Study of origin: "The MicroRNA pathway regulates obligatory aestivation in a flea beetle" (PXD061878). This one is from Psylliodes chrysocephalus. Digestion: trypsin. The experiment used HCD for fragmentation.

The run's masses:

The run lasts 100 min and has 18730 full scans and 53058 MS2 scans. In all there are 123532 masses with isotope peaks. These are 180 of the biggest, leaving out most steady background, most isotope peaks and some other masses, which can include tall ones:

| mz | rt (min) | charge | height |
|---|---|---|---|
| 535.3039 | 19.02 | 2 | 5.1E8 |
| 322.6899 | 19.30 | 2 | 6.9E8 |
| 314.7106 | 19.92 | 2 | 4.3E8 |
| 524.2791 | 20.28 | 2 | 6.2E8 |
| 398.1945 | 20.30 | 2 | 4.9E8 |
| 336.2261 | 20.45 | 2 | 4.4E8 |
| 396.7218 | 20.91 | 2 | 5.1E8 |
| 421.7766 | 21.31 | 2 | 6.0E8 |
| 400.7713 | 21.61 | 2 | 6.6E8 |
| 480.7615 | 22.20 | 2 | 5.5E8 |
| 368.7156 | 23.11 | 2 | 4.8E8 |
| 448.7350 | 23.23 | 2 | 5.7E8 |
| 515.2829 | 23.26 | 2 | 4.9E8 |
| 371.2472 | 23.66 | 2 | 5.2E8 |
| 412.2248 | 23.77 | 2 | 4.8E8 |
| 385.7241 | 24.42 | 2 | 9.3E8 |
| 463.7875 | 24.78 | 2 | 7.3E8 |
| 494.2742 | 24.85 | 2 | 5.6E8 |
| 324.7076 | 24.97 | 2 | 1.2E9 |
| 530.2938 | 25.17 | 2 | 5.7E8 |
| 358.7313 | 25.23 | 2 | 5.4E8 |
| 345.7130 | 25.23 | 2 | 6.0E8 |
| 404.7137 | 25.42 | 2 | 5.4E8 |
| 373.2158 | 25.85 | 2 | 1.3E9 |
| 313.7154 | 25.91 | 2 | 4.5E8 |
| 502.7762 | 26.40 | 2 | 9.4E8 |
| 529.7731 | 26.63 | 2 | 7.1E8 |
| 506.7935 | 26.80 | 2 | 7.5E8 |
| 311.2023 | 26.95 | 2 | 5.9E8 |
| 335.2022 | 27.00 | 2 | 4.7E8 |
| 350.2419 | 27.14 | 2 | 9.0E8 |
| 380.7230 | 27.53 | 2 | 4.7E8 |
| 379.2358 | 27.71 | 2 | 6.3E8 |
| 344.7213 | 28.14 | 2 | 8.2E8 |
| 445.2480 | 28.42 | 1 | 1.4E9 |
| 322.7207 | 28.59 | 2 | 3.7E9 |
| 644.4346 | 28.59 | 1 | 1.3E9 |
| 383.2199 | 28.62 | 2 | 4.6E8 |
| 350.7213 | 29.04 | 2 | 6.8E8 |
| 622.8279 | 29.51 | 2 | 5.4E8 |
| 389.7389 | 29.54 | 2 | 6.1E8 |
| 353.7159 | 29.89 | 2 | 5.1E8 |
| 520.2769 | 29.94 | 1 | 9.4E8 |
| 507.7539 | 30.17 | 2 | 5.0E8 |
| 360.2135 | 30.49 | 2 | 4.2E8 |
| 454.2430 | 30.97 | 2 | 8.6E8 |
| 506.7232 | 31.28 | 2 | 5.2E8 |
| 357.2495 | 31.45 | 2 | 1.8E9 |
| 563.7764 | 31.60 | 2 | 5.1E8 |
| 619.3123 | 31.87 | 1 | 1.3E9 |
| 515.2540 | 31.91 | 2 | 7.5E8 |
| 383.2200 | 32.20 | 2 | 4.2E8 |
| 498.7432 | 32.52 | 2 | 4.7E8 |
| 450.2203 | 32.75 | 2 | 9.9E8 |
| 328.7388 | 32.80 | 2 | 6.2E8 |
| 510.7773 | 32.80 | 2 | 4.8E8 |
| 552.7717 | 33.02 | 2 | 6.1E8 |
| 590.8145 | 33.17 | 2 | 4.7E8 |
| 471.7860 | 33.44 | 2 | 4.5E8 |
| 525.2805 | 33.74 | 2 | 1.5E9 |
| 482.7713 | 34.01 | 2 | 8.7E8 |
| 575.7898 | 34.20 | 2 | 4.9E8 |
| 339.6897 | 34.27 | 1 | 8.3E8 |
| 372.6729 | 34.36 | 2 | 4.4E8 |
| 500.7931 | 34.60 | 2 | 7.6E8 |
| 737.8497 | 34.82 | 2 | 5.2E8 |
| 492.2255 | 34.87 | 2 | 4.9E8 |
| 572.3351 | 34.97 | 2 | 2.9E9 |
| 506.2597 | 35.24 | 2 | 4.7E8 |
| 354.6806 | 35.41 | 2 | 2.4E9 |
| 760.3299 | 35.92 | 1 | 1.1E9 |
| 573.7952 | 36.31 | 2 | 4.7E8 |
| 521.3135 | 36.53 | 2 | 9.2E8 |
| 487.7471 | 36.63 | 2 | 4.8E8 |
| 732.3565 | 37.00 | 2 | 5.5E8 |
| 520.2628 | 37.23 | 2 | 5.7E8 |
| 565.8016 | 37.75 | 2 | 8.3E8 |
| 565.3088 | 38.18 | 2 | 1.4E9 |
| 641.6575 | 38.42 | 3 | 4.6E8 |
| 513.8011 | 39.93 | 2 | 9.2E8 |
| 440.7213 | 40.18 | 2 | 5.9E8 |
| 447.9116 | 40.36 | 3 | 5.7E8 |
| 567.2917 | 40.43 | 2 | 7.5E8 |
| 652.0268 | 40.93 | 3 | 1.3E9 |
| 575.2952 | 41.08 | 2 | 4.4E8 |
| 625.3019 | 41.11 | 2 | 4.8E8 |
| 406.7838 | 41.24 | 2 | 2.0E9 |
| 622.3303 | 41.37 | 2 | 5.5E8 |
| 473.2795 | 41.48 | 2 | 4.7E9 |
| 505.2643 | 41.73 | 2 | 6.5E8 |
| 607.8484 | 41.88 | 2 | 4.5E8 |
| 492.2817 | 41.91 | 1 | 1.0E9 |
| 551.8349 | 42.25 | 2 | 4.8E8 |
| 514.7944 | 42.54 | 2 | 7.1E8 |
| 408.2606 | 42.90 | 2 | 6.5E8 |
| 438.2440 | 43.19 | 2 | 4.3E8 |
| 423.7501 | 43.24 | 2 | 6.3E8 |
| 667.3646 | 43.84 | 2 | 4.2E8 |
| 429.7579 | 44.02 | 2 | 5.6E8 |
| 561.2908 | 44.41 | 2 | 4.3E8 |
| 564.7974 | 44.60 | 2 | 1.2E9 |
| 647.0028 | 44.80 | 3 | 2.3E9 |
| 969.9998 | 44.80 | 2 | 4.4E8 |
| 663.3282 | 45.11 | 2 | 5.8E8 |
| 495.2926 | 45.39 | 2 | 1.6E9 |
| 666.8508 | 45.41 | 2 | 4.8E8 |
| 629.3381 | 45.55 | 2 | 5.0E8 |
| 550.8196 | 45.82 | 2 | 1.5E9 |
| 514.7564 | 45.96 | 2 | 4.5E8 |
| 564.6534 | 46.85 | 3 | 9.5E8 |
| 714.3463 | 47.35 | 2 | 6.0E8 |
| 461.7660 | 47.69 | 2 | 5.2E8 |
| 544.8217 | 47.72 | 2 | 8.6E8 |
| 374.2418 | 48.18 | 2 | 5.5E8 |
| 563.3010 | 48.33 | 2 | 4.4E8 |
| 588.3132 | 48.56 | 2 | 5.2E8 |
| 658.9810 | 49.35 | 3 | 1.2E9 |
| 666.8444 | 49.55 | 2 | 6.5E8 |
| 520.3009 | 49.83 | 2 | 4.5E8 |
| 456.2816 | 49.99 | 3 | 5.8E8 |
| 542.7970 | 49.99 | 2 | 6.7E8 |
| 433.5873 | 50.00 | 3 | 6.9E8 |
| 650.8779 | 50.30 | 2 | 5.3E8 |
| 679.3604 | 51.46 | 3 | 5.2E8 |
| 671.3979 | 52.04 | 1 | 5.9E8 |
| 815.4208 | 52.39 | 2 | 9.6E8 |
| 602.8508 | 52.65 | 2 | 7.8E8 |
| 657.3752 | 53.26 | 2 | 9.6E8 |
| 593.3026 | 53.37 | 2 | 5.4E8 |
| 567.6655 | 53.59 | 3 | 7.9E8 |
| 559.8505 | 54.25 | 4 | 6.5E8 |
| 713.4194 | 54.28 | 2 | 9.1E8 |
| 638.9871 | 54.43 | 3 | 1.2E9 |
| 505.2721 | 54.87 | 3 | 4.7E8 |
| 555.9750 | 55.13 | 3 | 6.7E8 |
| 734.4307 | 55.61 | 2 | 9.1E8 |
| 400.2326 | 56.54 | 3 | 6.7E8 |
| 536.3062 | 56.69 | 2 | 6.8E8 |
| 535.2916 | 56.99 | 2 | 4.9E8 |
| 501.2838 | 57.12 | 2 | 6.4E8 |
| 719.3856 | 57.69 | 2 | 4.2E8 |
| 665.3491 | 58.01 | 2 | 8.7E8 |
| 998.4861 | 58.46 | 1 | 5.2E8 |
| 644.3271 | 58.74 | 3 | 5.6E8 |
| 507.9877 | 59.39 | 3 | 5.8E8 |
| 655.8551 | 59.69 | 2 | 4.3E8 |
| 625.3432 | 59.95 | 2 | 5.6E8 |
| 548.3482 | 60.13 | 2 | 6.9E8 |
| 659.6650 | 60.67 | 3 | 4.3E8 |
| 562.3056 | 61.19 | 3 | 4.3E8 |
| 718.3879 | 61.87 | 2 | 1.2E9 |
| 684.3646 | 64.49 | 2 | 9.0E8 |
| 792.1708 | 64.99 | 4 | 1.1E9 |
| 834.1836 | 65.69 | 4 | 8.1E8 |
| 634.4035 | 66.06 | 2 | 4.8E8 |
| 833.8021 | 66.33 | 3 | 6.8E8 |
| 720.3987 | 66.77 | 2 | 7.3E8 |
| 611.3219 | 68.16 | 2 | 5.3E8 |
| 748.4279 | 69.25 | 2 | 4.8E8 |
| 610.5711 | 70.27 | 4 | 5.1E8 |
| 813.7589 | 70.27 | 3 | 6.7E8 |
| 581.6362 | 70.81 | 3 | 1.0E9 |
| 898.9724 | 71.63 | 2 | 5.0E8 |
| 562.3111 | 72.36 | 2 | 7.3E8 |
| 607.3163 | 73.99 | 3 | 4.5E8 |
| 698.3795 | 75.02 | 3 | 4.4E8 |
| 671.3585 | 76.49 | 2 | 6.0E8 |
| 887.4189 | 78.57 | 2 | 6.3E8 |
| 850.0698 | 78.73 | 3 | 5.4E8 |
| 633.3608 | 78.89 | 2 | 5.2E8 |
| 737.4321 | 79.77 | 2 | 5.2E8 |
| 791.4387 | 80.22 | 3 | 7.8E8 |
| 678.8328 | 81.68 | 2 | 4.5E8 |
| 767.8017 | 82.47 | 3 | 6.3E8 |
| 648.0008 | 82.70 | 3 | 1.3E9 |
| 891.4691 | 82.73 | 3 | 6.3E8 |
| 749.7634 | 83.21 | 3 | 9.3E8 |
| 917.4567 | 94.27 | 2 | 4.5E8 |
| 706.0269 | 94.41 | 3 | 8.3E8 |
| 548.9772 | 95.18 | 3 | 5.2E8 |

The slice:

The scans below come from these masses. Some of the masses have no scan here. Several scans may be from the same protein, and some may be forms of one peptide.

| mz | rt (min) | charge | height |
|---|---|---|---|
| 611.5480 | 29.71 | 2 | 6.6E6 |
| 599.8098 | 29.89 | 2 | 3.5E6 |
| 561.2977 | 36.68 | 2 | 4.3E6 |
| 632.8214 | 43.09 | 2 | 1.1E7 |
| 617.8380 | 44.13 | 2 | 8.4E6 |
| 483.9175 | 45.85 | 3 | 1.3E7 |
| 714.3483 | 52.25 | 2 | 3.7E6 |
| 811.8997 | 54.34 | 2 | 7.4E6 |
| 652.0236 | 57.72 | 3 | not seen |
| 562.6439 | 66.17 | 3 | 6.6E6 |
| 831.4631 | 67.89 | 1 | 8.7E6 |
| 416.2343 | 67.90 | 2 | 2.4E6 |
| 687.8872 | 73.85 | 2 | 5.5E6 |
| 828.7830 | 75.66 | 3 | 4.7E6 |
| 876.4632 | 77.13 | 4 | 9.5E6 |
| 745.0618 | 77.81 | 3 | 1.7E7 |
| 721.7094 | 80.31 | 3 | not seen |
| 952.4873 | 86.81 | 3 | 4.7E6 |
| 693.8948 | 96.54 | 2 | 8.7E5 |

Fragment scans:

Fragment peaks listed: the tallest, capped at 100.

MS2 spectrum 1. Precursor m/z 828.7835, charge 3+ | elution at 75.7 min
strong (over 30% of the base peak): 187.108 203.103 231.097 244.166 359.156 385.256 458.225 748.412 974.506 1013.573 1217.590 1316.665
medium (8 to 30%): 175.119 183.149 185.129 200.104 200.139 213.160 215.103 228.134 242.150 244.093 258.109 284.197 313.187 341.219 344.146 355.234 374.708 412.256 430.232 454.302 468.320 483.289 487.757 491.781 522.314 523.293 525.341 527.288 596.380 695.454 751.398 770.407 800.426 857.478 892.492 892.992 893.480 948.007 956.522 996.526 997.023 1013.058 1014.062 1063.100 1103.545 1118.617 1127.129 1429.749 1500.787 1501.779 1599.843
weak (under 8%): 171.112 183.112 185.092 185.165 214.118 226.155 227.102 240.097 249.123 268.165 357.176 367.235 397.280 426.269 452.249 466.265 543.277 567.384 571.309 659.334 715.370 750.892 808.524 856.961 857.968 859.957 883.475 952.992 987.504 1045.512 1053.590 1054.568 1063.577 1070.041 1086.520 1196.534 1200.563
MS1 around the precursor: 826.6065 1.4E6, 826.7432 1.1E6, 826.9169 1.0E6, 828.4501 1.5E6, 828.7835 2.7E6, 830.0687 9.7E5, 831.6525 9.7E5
Interpretation: TEQVIQALVALVNEPEPEHPLR isolated at M+2 - very strong
From: Ubiquitin-conjugating enzyme E2-18 kDa (PSYICH_LOCUS10683, A0A9P0GHR3)
Interpreted peaks: 171.112: internal VA | 175.119: y1 | 185.129: internal AL | 185.165: internal VI-CO | 200.104: internal QA | 200.139: internal QV-CO | 203.103: a2 | 213.160: internal VI | 214.118: internal VN | 227.102: internal EP | 228.134: internal QV | 231.097: b2 | 240.097: internal EQ-H2O | 242.150: internal IQ | 244.093: internal NE | 258.109: internal EQ | 284.197: internal ALV | 313.187: internal IQA | 341.219: internal QVI | 355.234: internal ALVA | 357.176: internal EQV | 359.156: b3 | 374.708: y6^2 | 385.256: y3 | 397.280: internal LVAL | 412.256: internal VIQA | 426.269: internal IQAL | 430.232: y7-H2O^2 | 458.225: b4 | 487.757: y8^2 | 522.314: y4 | 543.277: y9-H2O^2 | 571.309: b5 | 715.370: y12^2 | 748.412: y6 | 750.892: y13^2 | 751.398: y13^2 iso1 | 770.407: b7 | 800.426: y14^2 | 856.961: y15^2 | 883.475: b8 | 892.492: y16^2 | 892.992: y16^2 iso1 | 948.007: y17-NH3^2 | 956.522: y17^2 | 974.506: y8 | 1013.058: y18^2 | 1053.590: b10 | 1086.520: y9-NH3 | 1103.545: y9 | 1200.563: y10-NH3 | 1217.590: y10 | 1316.665: y11 | 1429.749: y12 | 1500.787: y13 | 1501.779: y13 iso1 | 1599.843: y14

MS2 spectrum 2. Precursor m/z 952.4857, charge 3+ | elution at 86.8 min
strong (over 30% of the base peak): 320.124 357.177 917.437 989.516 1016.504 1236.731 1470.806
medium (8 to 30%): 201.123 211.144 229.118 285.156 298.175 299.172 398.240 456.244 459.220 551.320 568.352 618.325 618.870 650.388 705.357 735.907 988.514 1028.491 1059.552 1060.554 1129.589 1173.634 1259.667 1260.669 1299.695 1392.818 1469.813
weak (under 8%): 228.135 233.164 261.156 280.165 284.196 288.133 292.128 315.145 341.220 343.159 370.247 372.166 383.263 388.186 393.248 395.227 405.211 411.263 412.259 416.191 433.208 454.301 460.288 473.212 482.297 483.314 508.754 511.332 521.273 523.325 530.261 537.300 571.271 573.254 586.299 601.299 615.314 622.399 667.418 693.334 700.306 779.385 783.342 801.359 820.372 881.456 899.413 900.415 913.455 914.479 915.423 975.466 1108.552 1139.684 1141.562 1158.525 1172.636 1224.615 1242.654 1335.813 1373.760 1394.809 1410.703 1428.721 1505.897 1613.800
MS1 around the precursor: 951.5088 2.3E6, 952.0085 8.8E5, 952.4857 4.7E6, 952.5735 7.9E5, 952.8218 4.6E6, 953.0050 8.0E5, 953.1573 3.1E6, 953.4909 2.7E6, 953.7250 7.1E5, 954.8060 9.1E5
Interpretation: DIQVDETNILTWQGLIVPDSPPYNK - very strong
From: Ubiquitin-conjugating enzyme E2-18 kDa (PSYICH_LOCUS10683, A0A9P0GHR3)
Interpreted peaks: 201.123: a2 | 229.118: b2 | 261.156: y2 | 284.196: internal GLI | 299.172: internal QGL | 341.220: internal IQV | 343.159: internal QVD | 357.177: b3 | 372.166: internal WQG | 383.263: internal GLIV | 416.191: internal TWQ | 456.244: b4 | 459.220: y8^2 | 473.212: internal TWQG | 508.754: y9^2 | 521.273: y4 | 571.271: b5 | 601.299: y5-NH3 | 618.325: y5 | 700.306: b6 | 705.357: y6 | 783.342: b7-H2O | 801.359: b7 | 820.372: y7 | 899.413: y8-H2O | 900.415: y8-NH3 | 914.479: y16^2 | 917.437: y8 | 1016.504: y9 | 1028.491: b9 | 1129.589: y10 | 1141.562: b10 | 1224.615: b11-H2O | 1242.654: y11 | 1299.695: y12 | 1410.703: b12-H2O | 1428.721: b12 | 1613.800: b14

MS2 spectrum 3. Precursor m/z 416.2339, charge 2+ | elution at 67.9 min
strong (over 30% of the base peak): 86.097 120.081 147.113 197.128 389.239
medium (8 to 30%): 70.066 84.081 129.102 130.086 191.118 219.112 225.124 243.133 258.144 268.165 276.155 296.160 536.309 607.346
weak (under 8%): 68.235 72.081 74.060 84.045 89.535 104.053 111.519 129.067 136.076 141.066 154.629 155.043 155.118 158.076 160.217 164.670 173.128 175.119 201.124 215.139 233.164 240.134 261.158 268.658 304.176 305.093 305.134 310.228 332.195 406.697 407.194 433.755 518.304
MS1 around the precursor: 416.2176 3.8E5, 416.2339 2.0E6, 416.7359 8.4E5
Interpretation: [Gln->pyro-Glu]-QLAFLEK - very strong
From: Uncharacterized protein (PSYICH_LOCUS4339, A0A9P0GB83)
Interpreted peaks: 84.045: a1 | 84.081: K-NH3 immonium | 86.097: L/I immonium | 120.081: F immonium | 129.102: y1-H2O | 130.086: y1-NH3 | 147.113: y1 | 191.118: internal AF-CO | 197.128: a2 | 215.139: internal LE-CO | 219.112: internal AF | 225.124: b2 | 233.164: internal FL-CO | 243.133: internal LE | 258.144: y2-H2O | 261.158: internal FL | 268.165: a3 | 268.658: y4^2 | 276.155: y2 | 296.160: b3 | 304.176: y5^2 | 332.195: internal LAF | 389.239: y3 | 536.309: y4 | 607.346: y5

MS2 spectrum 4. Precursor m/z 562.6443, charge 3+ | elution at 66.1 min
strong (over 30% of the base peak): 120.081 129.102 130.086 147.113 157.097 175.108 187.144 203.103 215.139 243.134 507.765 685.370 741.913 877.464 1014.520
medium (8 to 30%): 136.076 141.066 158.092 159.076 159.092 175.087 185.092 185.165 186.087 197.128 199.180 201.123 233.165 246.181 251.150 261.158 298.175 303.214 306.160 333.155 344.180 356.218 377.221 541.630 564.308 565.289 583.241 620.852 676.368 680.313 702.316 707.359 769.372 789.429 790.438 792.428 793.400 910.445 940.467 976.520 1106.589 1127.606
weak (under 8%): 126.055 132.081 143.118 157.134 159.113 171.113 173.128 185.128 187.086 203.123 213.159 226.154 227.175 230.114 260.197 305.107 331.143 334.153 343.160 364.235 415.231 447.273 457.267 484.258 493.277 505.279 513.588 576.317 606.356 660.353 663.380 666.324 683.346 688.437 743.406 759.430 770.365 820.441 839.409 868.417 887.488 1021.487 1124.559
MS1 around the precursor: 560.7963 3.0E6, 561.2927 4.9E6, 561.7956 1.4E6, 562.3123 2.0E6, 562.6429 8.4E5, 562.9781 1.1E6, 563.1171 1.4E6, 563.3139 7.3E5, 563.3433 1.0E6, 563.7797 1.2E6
Interpretation: TTIEIIHGLMAQMVK isolated at M+1 - very strong
From: COP9 signalosome complex subunit 5 (PSYICH_LOCUS3463, A0A9P0CH92)
Interpreted peaks: 129.102: y1-H2O | 130.086: y1-NH3 | 143.118: internal GL-CO | 147.113: y1 | 171.113: internal GL | 175.108: a2 | 185.092: b2-H2O | 187.144: internal TI-CO | 197.128: internal TI-H2O | 199.180: internal II-CO | 203.103: b2 | 215.139: internal TI | 227.175: internal II | 243.134: internal IE | 246.181: y2 | 251.150: internal IH | 298.175: b3-H2O | 331.143: internal MAQ | 344.180: internal TIE | 356.218: internal IEI | 364.235: internal IIH | 377.221: y3 | 457.267: internal TIEI | 493.277: internal EIIH | 505.279: y4 | 507.765: y9^2 | 564.308: y10^2 | 576.317: y5 | 620.852: y11^2 | 676.368: y12-H2O^2 | 685.370: y12^2 | 707.359: y6 | 741.913: y13^2 | 790.438: b7-H2O | 792.428: y14^2 | 820.441: y7 | 877.464: y8 | 1014.520: y9 | 1127.606: y10

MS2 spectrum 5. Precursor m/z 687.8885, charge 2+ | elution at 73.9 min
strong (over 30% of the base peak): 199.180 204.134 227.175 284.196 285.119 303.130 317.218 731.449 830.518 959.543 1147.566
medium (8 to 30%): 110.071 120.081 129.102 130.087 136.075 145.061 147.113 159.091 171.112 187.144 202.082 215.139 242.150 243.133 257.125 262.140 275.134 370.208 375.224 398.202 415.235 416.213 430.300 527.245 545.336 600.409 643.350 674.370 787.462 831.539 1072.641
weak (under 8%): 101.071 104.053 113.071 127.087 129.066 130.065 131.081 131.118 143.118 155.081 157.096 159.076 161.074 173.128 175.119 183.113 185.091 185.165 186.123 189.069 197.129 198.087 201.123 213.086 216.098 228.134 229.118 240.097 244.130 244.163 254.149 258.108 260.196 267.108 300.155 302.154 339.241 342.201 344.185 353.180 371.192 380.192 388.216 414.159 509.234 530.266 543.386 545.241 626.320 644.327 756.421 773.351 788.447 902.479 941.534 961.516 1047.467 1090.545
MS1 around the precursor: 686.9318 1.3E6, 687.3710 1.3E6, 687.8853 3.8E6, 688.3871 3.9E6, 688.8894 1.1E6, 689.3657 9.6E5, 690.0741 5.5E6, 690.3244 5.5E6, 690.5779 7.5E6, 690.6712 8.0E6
Interpretation: SGGTLEVMGLILGK - very strong
From: COP9 signalosome complex subunit 5 (PSYICH_LOCUS3463, A0A9P0CH92)
Interpreted peaks: 104.053: M immonium | 129.102: y1-H2O | 130.087: y1-NH3 | 145.061: b2 | 147.113: y1 | 186.123: y2-H2O | 198.087: internal GGT-H2O | 202.082: b3 | 204.134: y2 | 216.098: internal GGT | 275.134: a4 | 285.119: b4-H2O | 302.154: internal MGL | 303.130: b4 | 317.218: y3 | 342.201: internal LEV | 388.216: a5 | 398.202: b5-H2O | 416.213: b5 | 430.300: y4 | 527.245: b6-H2O | 543.386: y5 | 600.409: y6 | 644.327: b7 | 731.449: y7 | 830.518: y8 | 1072.641: y10
Likely co-fragmented peptide: LLGMGDIEGLIDK (2+), giving 227.175: b2 | 262.140: y2 | 284.196: b3 | 375.224: y3 | 415.235: b4 | 674.370: y6 | 902.479: y8 | 1090.545: y10 | 1147.566: y11

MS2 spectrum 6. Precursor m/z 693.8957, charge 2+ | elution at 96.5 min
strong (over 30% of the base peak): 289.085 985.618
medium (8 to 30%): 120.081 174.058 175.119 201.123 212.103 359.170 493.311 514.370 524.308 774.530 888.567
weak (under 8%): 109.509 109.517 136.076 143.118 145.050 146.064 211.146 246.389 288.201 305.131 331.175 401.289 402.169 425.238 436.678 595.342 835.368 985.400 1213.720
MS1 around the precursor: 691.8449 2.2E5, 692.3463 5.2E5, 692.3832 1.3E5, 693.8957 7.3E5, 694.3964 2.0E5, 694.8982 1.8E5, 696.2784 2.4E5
Interpretation: [Acetyl]-MDLPNFLLLLR - very strong
From: RING-type domain-containing protein (PSYICH_LOCUS811, A0A9P0CGG0)
Interpreted peaks: 120.081: F immonium | 146.064: a1 | 174.058: b1 | 175.119: y1 | 211.146: internal LP | 212.103: internal PN | 288.201: y2 | 289.085: b2 | 359.170: internal PNF | 401.289: y3 | 402.169: b3 | 493.311: y8^2 | 514.370: y4 | 774.530: y6 | 888.567: y7 | 985.618: y8 | 1213.720: y10

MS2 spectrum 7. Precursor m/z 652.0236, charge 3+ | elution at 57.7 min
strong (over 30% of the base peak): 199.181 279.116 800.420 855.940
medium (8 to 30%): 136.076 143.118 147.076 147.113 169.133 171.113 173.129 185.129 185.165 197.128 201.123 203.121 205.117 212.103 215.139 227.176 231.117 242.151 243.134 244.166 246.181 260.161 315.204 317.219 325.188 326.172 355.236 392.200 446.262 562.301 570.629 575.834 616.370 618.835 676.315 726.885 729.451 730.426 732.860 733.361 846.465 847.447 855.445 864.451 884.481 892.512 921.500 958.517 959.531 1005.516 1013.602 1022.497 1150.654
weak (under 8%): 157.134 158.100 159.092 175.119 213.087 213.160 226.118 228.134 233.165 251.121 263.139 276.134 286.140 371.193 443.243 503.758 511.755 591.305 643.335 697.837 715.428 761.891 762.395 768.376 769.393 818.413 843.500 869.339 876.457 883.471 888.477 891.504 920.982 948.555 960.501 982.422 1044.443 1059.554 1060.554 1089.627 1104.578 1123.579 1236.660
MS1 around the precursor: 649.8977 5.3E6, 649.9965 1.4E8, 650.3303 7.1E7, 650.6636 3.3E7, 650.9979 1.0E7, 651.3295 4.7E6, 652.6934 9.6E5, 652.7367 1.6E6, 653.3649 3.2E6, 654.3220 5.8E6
Interpretation: LIQFGNMHGNILGIEAVK - very strong
From: D-2-hydroxyglutarate dehydrogenase, mitochondrial (PSYICH_LOCUS6930, A0A9P0GDL9)
Interpreted peaks: 147.113: y1 | 199.181: a2 | 227.176: b2 | 246.181: y2 | 317.219: y3 | 355.236: b3 | 371.193: internal GIEA | 446.262: y4 | 575.834: y11^2 | 616.370: y6 | 726.885: y14^2 | 729.451: y7 | 800.420: y15^2 | 855.445: y16-H2O^2 | 855.940: y16-NH3^2 | 864.451: y16^2 | 1013.602: y10 | 1150.654: y11

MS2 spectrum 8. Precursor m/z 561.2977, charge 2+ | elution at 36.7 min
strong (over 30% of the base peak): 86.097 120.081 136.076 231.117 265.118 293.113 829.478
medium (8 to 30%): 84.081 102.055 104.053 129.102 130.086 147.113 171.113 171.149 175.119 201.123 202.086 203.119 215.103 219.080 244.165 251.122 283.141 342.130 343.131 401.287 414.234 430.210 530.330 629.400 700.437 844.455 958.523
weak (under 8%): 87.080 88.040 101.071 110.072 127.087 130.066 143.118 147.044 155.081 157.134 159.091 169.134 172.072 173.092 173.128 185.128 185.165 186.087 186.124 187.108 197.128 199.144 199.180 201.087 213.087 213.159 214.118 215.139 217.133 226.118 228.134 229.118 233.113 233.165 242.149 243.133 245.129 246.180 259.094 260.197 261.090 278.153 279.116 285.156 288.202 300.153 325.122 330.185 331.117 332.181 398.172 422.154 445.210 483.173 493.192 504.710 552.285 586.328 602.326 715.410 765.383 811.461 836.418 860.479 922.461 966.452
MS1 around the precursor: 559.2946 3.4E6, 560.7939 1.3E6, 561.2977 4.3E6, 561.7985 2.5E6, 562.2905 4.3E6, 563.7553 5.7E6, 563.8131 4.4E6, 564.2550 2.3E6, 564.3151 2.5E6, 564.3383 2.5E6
Interpretation: YEEAVELIR - very strong
From: Uncharacterized protein (PSYICH_LOCUS4339, A0A9P0GB83)
Interpreted peaks: 86.097: L/I immonium | 102.055: E immonium | 136.076: Y immonium | 143.118: internal AV-CO | 171.113: internal AV | 173.092: internal EA-CO | 175.119: y1 | 201.087: internal EA | 201.123: internal VE-CO | 215.139: internal EL-CO | 229.118: internal VE | 243.133: internal EL | 259.094: internal EE | 265.118: a2 | 288.202: y2 | 293.113: b2 | 300.153: internal EAV | 401.287: y3 | 422.154: b3 | 493.192: b4 | 530.330: y4 | 552.285: precursor-H2O^2 | 629.400: y5 | 700.437: y6 | 811.461: y7-H2O | 829.478: y7 | 958.523: y8

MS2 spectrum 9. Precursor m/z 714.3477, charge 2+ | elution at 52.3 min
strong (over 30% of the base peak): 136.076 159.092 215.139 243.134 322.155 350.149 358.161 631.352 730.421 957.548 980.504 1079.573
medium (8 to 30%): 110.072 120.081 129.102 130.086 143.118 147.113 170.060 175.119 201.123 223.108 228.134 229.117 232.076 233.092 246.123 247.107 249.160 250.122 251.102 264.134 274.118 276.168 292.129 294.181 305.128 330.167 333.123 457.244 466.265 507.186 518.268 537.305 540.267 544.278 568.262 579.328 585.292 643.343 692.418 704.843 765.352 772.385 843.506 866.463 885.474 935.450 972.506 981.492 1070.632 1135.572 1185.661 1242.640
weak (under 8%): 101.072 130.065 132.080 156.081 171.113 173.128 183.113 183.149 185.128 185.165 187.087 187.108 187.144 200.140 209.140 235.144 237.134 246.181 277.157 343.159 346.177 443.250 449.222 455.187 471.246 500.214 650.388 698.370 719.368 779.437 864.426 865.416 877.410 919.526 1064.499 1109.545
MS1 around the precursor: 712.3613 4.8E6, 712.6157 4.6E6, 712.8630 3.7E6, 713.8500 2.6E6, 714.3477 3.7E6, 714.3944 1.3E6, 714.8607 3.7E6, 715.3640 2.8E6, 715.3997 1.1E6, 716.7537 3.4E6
Interpretation: QYYSLEVSYFK isolated at M+1 - very strong
From: COP9 signalosome complex subunit 5 (PSYICH_LOCUS3463, A0A9P0CH92)
Interpreted peaks: 101.072: a1 | 120.081: F immonium | 129.102: y1-H2O | 130.086: y1-NH3 | 136.076: Y immonium | 147.113: y1 | 264.134: a2 | 274.118: b2-H2O | 276.168: y2-H2O | 277.157: y2-NH3 | 292.129: b2 | 294.181: y2 | 330.167: internal SLE | 455.187: b3 | 457.244: y3 | 544.278: y4 | 643.343: y5 | 704.843: precursor-H2O^2 | 772.385: y6 | 865.416: b7-H2O | 885.474: y7 | 972.506: y8 | 1135.572: y9

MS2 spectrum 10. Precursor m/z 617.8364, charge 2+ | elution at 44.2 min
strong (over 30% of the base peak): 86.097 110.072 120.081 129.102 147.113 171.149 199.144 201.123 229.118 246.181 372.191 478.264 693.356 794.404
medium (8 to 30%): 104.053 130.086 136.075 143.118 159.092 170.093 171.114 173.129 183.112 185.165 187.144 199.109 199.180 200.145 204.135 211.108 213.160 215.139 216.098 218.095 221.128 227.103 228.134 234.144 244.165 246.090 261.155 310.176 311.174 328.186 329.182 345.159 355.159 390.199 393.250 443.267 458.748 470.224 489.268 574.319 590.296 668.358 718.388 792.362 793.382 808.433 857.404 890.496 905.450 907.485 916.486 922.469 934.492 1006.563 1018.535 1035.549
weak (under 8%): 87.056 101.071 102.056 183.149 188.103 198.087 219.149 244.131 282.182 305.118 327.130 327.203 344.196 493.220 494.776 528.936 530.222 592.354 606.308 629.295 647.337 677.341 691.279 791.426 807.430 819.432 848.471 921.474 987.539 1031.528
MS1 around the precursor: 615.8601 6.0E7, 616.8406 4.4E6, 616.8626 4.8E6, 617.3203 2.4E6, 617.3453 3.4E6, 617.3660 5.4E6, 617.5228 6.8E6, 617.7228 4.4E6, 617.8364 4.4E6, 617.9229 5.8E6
Interpretation: EVVLTGFVENK - very strong
From: UDP-glucuronosyltransferase (PSYICH_LOCUS3539, A0A9P0G9R2)
Interpreted peaks: 86.097: L/I immonium | 87.056: N immonium | 102.056: a1 | 120.081: F immonium | 129.102: y1-H2O | 130.086: y1-NH3 | 147.113: y1 | 201.123: a2 | 211.108: b2-H2O | 229.118: b2 | 244.131: y2-NH3 | 261.155: y2 | 310.176: b3-H2O | 328.186: b3 | 372.191: y3-H2O | 390.199: y3 | 489.268: y4 | 494.776: y9-H2O^2 | 693.356: y6 | 794.404: y7 | 907.485: y8 | 1006.563: y9

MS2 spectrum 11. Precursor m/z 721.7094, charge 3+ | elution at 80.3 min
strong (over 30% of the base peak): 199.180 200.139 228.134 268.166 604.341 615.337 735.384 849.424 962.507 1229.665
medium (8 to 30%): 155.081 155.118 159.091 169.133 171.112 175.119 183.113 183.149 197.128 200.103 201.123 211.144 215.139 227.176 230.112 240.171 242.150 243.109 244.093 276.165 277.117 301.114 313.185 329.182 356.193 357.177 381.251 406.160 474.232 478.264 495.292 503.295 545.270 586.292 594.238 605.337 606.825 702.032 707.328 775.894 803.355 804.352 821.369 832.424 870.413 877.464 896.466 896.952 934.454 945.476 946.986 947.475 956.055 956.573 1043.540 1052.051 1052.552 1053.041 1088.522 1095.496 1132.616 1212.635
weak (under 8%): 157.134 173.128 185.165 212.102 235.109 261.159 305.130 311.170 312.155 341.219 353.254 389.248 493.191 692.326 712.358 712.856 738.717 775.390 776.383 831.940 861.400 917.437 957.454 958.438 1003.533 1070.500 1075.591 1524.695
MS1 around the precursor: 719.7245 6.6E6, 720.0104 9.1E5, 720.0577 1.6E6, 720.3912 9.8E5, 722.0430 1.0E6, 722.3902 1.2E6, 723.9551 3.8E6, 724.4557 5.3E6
Interpretation: NITSFEELPGLLNMTNITR - very strong
From: Disease resistance R13L4/SHOC-2-like LRR domain-containing protein (PSYICH_LOCUS2098, A0A9P0CJR2)
Interpreted peaks: 155.081: internal PG | 171.112: internal GL | 175.119: y1 | 183.149: internal LP-CO | 197.128: internal IT-H2O | 199.180: internal LL-CO | 200.139: a2 | 211.144: internal LP | 215.139: internal IT | 227.176: internal LL | 228.134: b2 | 235.109: internal SF | 268.166: internal LPG | 276.165: y2 | 277.117: internal FE | 311.170: b3-H2O | 312.155: b3-NH3 | 329.182: b3 | 341.219: internal LLN | 381.251: internal LPGL | 389.248: y3 | 406.160: internal FEE | 493.191: internal SFEE | 495.292: internal PGLLN | 503.295: y4 | 545.270: b5-H2O | 604.341: y5 | 606.825: y11-NH3^2 | 615.337: y11^2 | 692.326: b6 | 735.384: y6 | 803.355: b7-H2O | 804.352: b7-H2O iso1 | 821.369: b7 | 849.424: y7 | 934.454: b8 | 945.476: y8-NH3 | 962.507: y8 | 1075.591: y9 | 1088.522: b10 | 1132.616: y10 | 1212.635: y11-NH3 | 1229.665: y11

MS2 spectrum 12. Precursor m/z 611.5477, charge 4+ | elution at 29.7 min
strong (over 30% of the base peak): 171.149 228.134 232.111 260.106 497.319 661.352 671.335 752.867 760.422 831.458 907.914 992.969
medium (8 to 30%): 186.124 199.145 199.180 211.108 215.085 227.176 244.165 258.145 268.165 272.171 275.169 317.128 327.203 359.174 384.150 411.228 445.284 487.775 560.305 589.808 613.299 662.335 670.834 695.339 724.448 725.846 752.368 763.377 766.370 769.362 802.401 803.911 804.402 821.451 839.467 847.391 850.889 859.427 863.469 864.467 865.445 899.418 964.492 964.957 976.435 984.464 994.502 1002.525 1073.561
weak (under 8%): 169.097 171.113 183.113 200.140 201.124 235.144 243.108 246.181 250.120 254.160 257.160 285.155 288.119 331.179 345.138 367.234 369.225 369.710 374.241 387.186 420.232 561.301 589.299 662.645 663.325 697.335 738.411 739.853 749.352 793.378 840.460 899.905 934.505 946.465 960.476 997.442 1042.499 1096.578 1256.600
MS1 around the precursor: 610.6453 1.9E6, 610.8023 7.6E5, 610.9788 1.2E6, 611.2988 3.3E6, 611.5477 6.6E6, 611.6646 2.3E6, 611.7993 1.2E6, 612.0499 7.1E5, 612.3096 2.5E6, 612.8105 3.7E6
Interpretation: VVC[Carbamidomethyl]VGLNYSGHC[Carbamidomethyl]DEQNIPRPK isolated at M+1 - very strong
From: Fumarylacetoacetase-like C-terminal domain-containing protein (PSYICH_LOCUS14437, A0A9P0DC59)
Interpreted peaks: 171.149: a2 | 199.145: b2 | 244.165: y2 | 285.155: internal GLN | 317.128: internal C[Carbamidomethyl]VG | 331.179: a3 | 359.174: b3 | 497.319: y4 | 695.339: y18^3 | 697.335: y11^2 | 724.448: y6 | 725.846: y12^2 | 769.362: y13^2 | 850.889: y14^2 | 907.914: y15^2 | 984.464: y17-NH3^2 | 992.969: y17^2 | 1042.499: y18^2 | 1096.578: y9 | 1256.600: y10

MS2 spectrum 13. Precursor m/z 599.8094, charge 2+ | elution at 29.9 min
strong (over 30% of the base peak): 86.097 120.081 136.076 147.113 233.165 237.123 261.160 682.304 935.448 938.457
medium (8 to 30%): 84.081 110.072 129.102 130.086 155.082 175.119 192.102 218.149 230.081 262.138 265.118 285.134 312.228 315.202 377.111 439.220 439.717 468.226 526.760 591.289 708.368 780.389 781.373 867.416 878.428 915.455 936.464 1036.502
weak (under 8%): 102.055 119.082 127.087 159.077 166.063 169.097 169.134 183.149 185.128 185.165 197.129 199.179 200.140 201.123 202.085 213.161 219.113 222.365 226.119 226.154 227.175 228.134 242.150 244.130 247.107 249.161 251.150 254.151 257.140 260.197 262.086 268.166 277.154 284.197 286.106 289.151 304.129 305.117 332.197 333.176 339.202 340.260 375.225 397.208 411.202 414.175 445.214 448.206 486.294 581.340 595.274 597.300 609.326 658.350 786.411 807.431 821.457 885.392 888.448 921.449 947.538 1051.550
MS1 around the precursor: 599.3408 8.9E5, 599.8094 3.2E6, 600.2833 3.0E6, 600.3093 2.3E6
Interpretation: FLASGNGLYEK - very strong
From: Fumarylacetoacetase-like C-terminal domain-containing protein (PSYICH_LOCUS14437, A0A9P0DC59)
Interpreted peaks: 84.081: K-NH3 immonium | 86.097: L/I immonium | 102.055: E immonium | 120.081: F immonium | 129.102: y1-H2O | 130.086: y1-NH3 | 136.076: Y immonium | 147.113: y1 | 159.077: internal AS | 185.128: internal LA | 233.165: a2 | 249.161: internal LY-CO | 261.160: b2 | 277.154: internal LY | 332.197: b3 | 439.220: y3 | 609.326: y5 | 780.389: y7 | 867.416: y8 | 938.457: y9 | 1051.550: y10
Likely co-fragmented peptide: YTGPVSFDDAK (2+), giving 218.149: y2 | 265.118: b2 | 333.176: y3 | 448.206: y4 | 595.274: y5 | 682.304: y6 | 781.373: y7 | 878.428: y8 | 935.448: y9

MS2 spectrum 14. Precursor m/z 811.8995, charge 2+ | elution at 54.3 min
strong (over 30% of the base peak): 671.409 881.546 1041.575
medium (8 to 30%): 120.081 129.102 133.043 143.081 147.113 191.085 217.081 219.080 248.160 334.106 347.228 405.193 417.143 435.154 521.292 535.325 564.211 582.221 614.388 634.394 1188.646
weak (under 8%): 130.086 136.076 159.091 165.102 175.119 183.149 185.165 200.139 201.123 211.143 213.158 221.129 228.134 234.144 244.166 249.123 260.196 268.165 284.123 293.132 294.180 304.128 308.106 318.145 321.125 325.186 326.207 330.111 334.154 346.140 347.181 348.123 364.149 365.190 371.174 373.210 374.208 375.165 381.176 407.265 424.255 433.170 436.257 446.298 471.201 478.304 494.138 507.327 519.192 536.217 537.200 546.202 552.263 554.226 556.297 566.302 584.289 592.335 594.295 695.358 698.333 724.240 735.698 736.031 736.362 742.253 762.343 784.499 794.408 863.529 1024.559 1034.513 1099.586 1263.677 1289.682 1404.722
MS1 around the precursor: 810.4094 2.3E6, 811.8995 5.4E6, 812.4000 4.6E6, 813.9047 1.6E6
Interpretation: SMDTFC[Carbamidomethyl]PLGPAVVTK - very strong
From: Fumarylacetoacetase-like C-terminal domain-containing protein (PSYICH_LOCUS14437, A0A9P0DC59)
Interpreted peaks: 120.081: F immonium | 129.102: y1-H2O | 130.086: y1-NH3 | 133.043: C(cam) immonium | 147.113: y1 | 183.149: internal PL-CO | 191.085: a2 | 201.123: internal VT | 211.143: internal PL | 217.081: internal DT | 219.080: b2 | 221.129: internal TF-CO | 248.160: y2 | 249.123: internal TF | 268.165: internal PLG | 308.106: internal FC[Carbamidomethyl] | 325.186: internal GPAV | 330.111: internal MDT-H2O | 334.106: b3 | 346.140: internal DTF-H2O | 347.228: y3 | 348.123: internal MDT | 364.149: internal DTF | 371.174: internal C[Carbamidomethyl]PL | 417.143: b4-H2O | 435.154: b4 | 436.257: internal PLGPA | 446.298: y4 | 521.292: y10^2 | 535.325: internal PLGPAV | 554.226: a5 | 564.211: b5-H2O | 582.221: b5 | 614.388: y6 | 671.409: y7 | 724.240: b6-H2O | 742.253: b6 | 784.499: y8 | 863.529: y9-H2O | 881.546: y9 | 1024.559: y10-NH3 | 1041.575: y10 | 1188.646: y11 | 1289.682: y12 | 1404.722: y13

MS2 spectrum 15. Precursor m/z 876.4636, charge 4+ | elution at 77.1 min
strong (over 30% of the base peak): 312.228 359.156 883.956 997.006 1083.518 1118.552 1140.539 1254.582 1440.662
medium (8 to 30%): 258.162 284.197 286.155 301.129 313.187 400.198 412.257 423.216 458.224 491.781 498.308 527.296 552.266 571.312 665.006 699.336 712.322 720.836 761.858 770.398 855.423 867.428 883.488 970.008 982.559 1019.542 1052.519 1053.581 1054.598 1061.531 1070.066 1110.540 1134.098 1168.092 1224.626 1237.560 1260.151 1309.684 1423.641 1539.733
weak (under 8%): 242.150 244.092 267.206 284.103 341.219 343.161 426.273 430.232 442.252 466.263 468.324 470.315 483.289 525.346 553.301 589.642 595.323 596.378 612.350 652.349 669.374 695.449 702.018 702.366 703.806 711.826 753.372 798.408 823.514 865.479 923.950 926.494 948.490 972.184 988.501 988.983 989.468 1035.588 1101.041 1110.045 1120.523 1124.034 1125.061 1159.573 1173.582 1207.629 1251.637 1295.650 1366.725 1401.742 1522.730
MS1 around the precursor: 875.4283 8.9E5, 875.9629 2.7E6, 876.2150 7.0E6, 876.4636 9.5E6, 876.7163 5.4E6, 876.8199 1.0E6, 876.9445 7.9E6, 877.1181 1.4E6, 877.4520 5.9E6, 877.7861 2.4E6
Interpretation: TEQVIQALVALVNEPEPEHPLRGDLAEEYLK isolated at M+2 - very strong
From: Ubiquitin-conjugating enzyme E2-18 kDa (PSYICH_LOCUS10683, A0A9P0GHR3)
Interpreted peaks: 284.197: internal ALV | 313.187: internal IQA | 341.219: internal QVI | 343.161: internal VNE | 359.156: b3 | 412.257: internal VIQA | 426.273: internal IQAL | 430.232: a4 | 458.224: b4 | 553.301: b5-H2O | 571.312: b5 | 589.642: y15^3 | 665.006: y17^3 | 753.372: b7-NH3 | 770.398: b7 | 865.479: y7 | 883.488: b8 | 883.956: y15^2 | 948.490: y16^2 | 982.559: b9 | 988.501: y17-NH3^2 | 997.006: y17^2 | 1035.588: b10-H2O | 1052.519: y18-H2O^2 | 1053.581: b10 | 1061.531: y18^2 | 1110.045: y19-NH3^2 | 1110.540: y19-NH3^2 iso1 | 1118.552: y19^2 | 1159.573: y20-NH3^2 | 1168.092: y20^2 | 1224.626: y21^2 | 1251.637: y22-NH3^2 | 1260.151: y22^2 | 1309.684: y23^2 | 1366.725: b25-NH3^2 | 1401.742: y25^2

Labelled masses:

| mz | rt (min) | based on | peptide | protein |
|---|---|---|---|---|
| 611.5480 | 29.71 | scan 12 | VVC[Carbamidomethyl]VGLNYSGHC[Carbamidomethyl]DEQNIPRPK isolated at M+1 | Fumarylacetoacetase-like C-terminal domain-containing protein (A0A9P0DC59) |
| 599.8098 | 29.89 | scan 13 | FLASGNGLYEK | Fumarylacetoacetase-like C-terminal domain-containing protein (A0A9P0DC59) |
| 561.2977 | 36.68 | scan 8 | YEEAVELIR | Uncharacterized protein (A0A9P0GB83) |
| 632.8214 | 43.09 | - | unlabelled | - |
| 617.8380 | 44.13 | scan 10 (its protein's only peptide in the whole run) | EVVLTGFVENK | UDP-glucuronosyltransferase (A0A9P0G9R2) (rests on one peptide) |
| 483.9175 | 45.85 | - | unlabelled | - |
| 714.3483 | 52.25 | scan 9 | QYYSLEVSYFK isolated at M+1 | COP9 signalosome complex subunit 5 (A0A9P0CH92) |
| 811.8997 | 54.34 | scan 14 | SMDTFC[Carbamidomethyl]PLGPAVVTK | Fumarylacetoacetase-like C-terminal domain-containing protein (A0A9P0DC59) |
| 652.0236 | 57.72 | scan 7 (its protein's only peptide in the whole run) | LIQFGNMHGNILGIEAVK | D-2-hydroxyglutarate dehydrogenase, mitochondrial (A0A9P0GDL9) (rests on one peptide) |
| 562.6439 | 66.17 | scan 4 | TTIEIIHGLMAQMVK isolated at M+1 | COP9 signalosome complex subunit 5 (A0A9P0CH92) |
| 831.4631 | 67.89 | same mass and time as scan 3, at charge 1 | [Gln->pyro-Glu]-QLAFLEK | Uncharacterized protein (A0A9P0GB83) |
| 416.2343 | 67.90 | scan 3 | [Gln->pyro-Glu]-QLAFLEK | Uncharacterized protein (A0A9P0GB83) |
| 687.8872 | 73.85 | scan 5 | SGGTLEVMGLILGK | COP9 signalosome complex subunit 5 (A0A9P0CH92) |
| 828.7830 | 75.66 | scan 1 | TEQVIQALVALVNEPEPEHPLR isolated at M+2 | Ubiquitin-conjugating enzyme E2-18 kDa (A0A9P0GHR3) |
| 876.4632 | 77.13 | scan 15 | TEQVIQALVALVNEPEPEHPLRGDLAEEYLK isolated at M+2 | Ubiquitin-conjugating enzyme E2-18 kDa (A0A9P0GHR3) |
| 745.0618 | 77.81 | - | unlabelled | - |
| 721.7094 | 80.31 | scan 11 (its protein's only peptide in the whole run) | NITSFEELPGLLNMTNITR | Disease resistance R13L4/SHOC-2-like LRR domain-containing protein (A0A9P0CJR2) (rests on one peptide) |
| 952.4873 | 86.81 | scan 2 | DIQVDETNILTWQGLIVPDSPPYNK | Ubiquitin-conjugating enzyme E2-18 kDa (A0A9P0GHR3) |
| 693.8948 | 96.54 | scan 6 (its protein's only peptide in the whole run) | [Acetyl]-MDLPNFLLLLR | RING-type domain-containing protein (A0A9P0CGG0) (rests on one peptide) |

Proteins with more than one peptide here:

- Scans 1, 2 and 15: 3 peptides of Ubiquitin-conjugating enzyme E2-18 kDa (PSYICH_LOCUS10683, A0A9P0GHR3). These scans cover residues 24-48 and 101-131 of its 154 residues.
- Scans 3 and 8: 2 peptides of Uncharacterized protein (PSYICH_LOCUS4339, A0A9P0GB83). These scans cover residues 140-148 and 159-165 of its 185 residues.
- Scans 4, 5 and 9: 3 peptides of COP9 signalosome complex subunit 5 (PSYICH_LOCUS3463, A0A9P0CH92). These scans cover residues 84-97, 233-243 and 320-334 of its 352 residues.
- Scans 12, 13 and 14: 3 peptides of Fumarylacetoacetase-like C-terminal domain-containing protein (PSYICH_LOCUS14437, A0A9P0DC59). These scans cover residues 75-85, 114-134 and 216-230 of its 319 residues.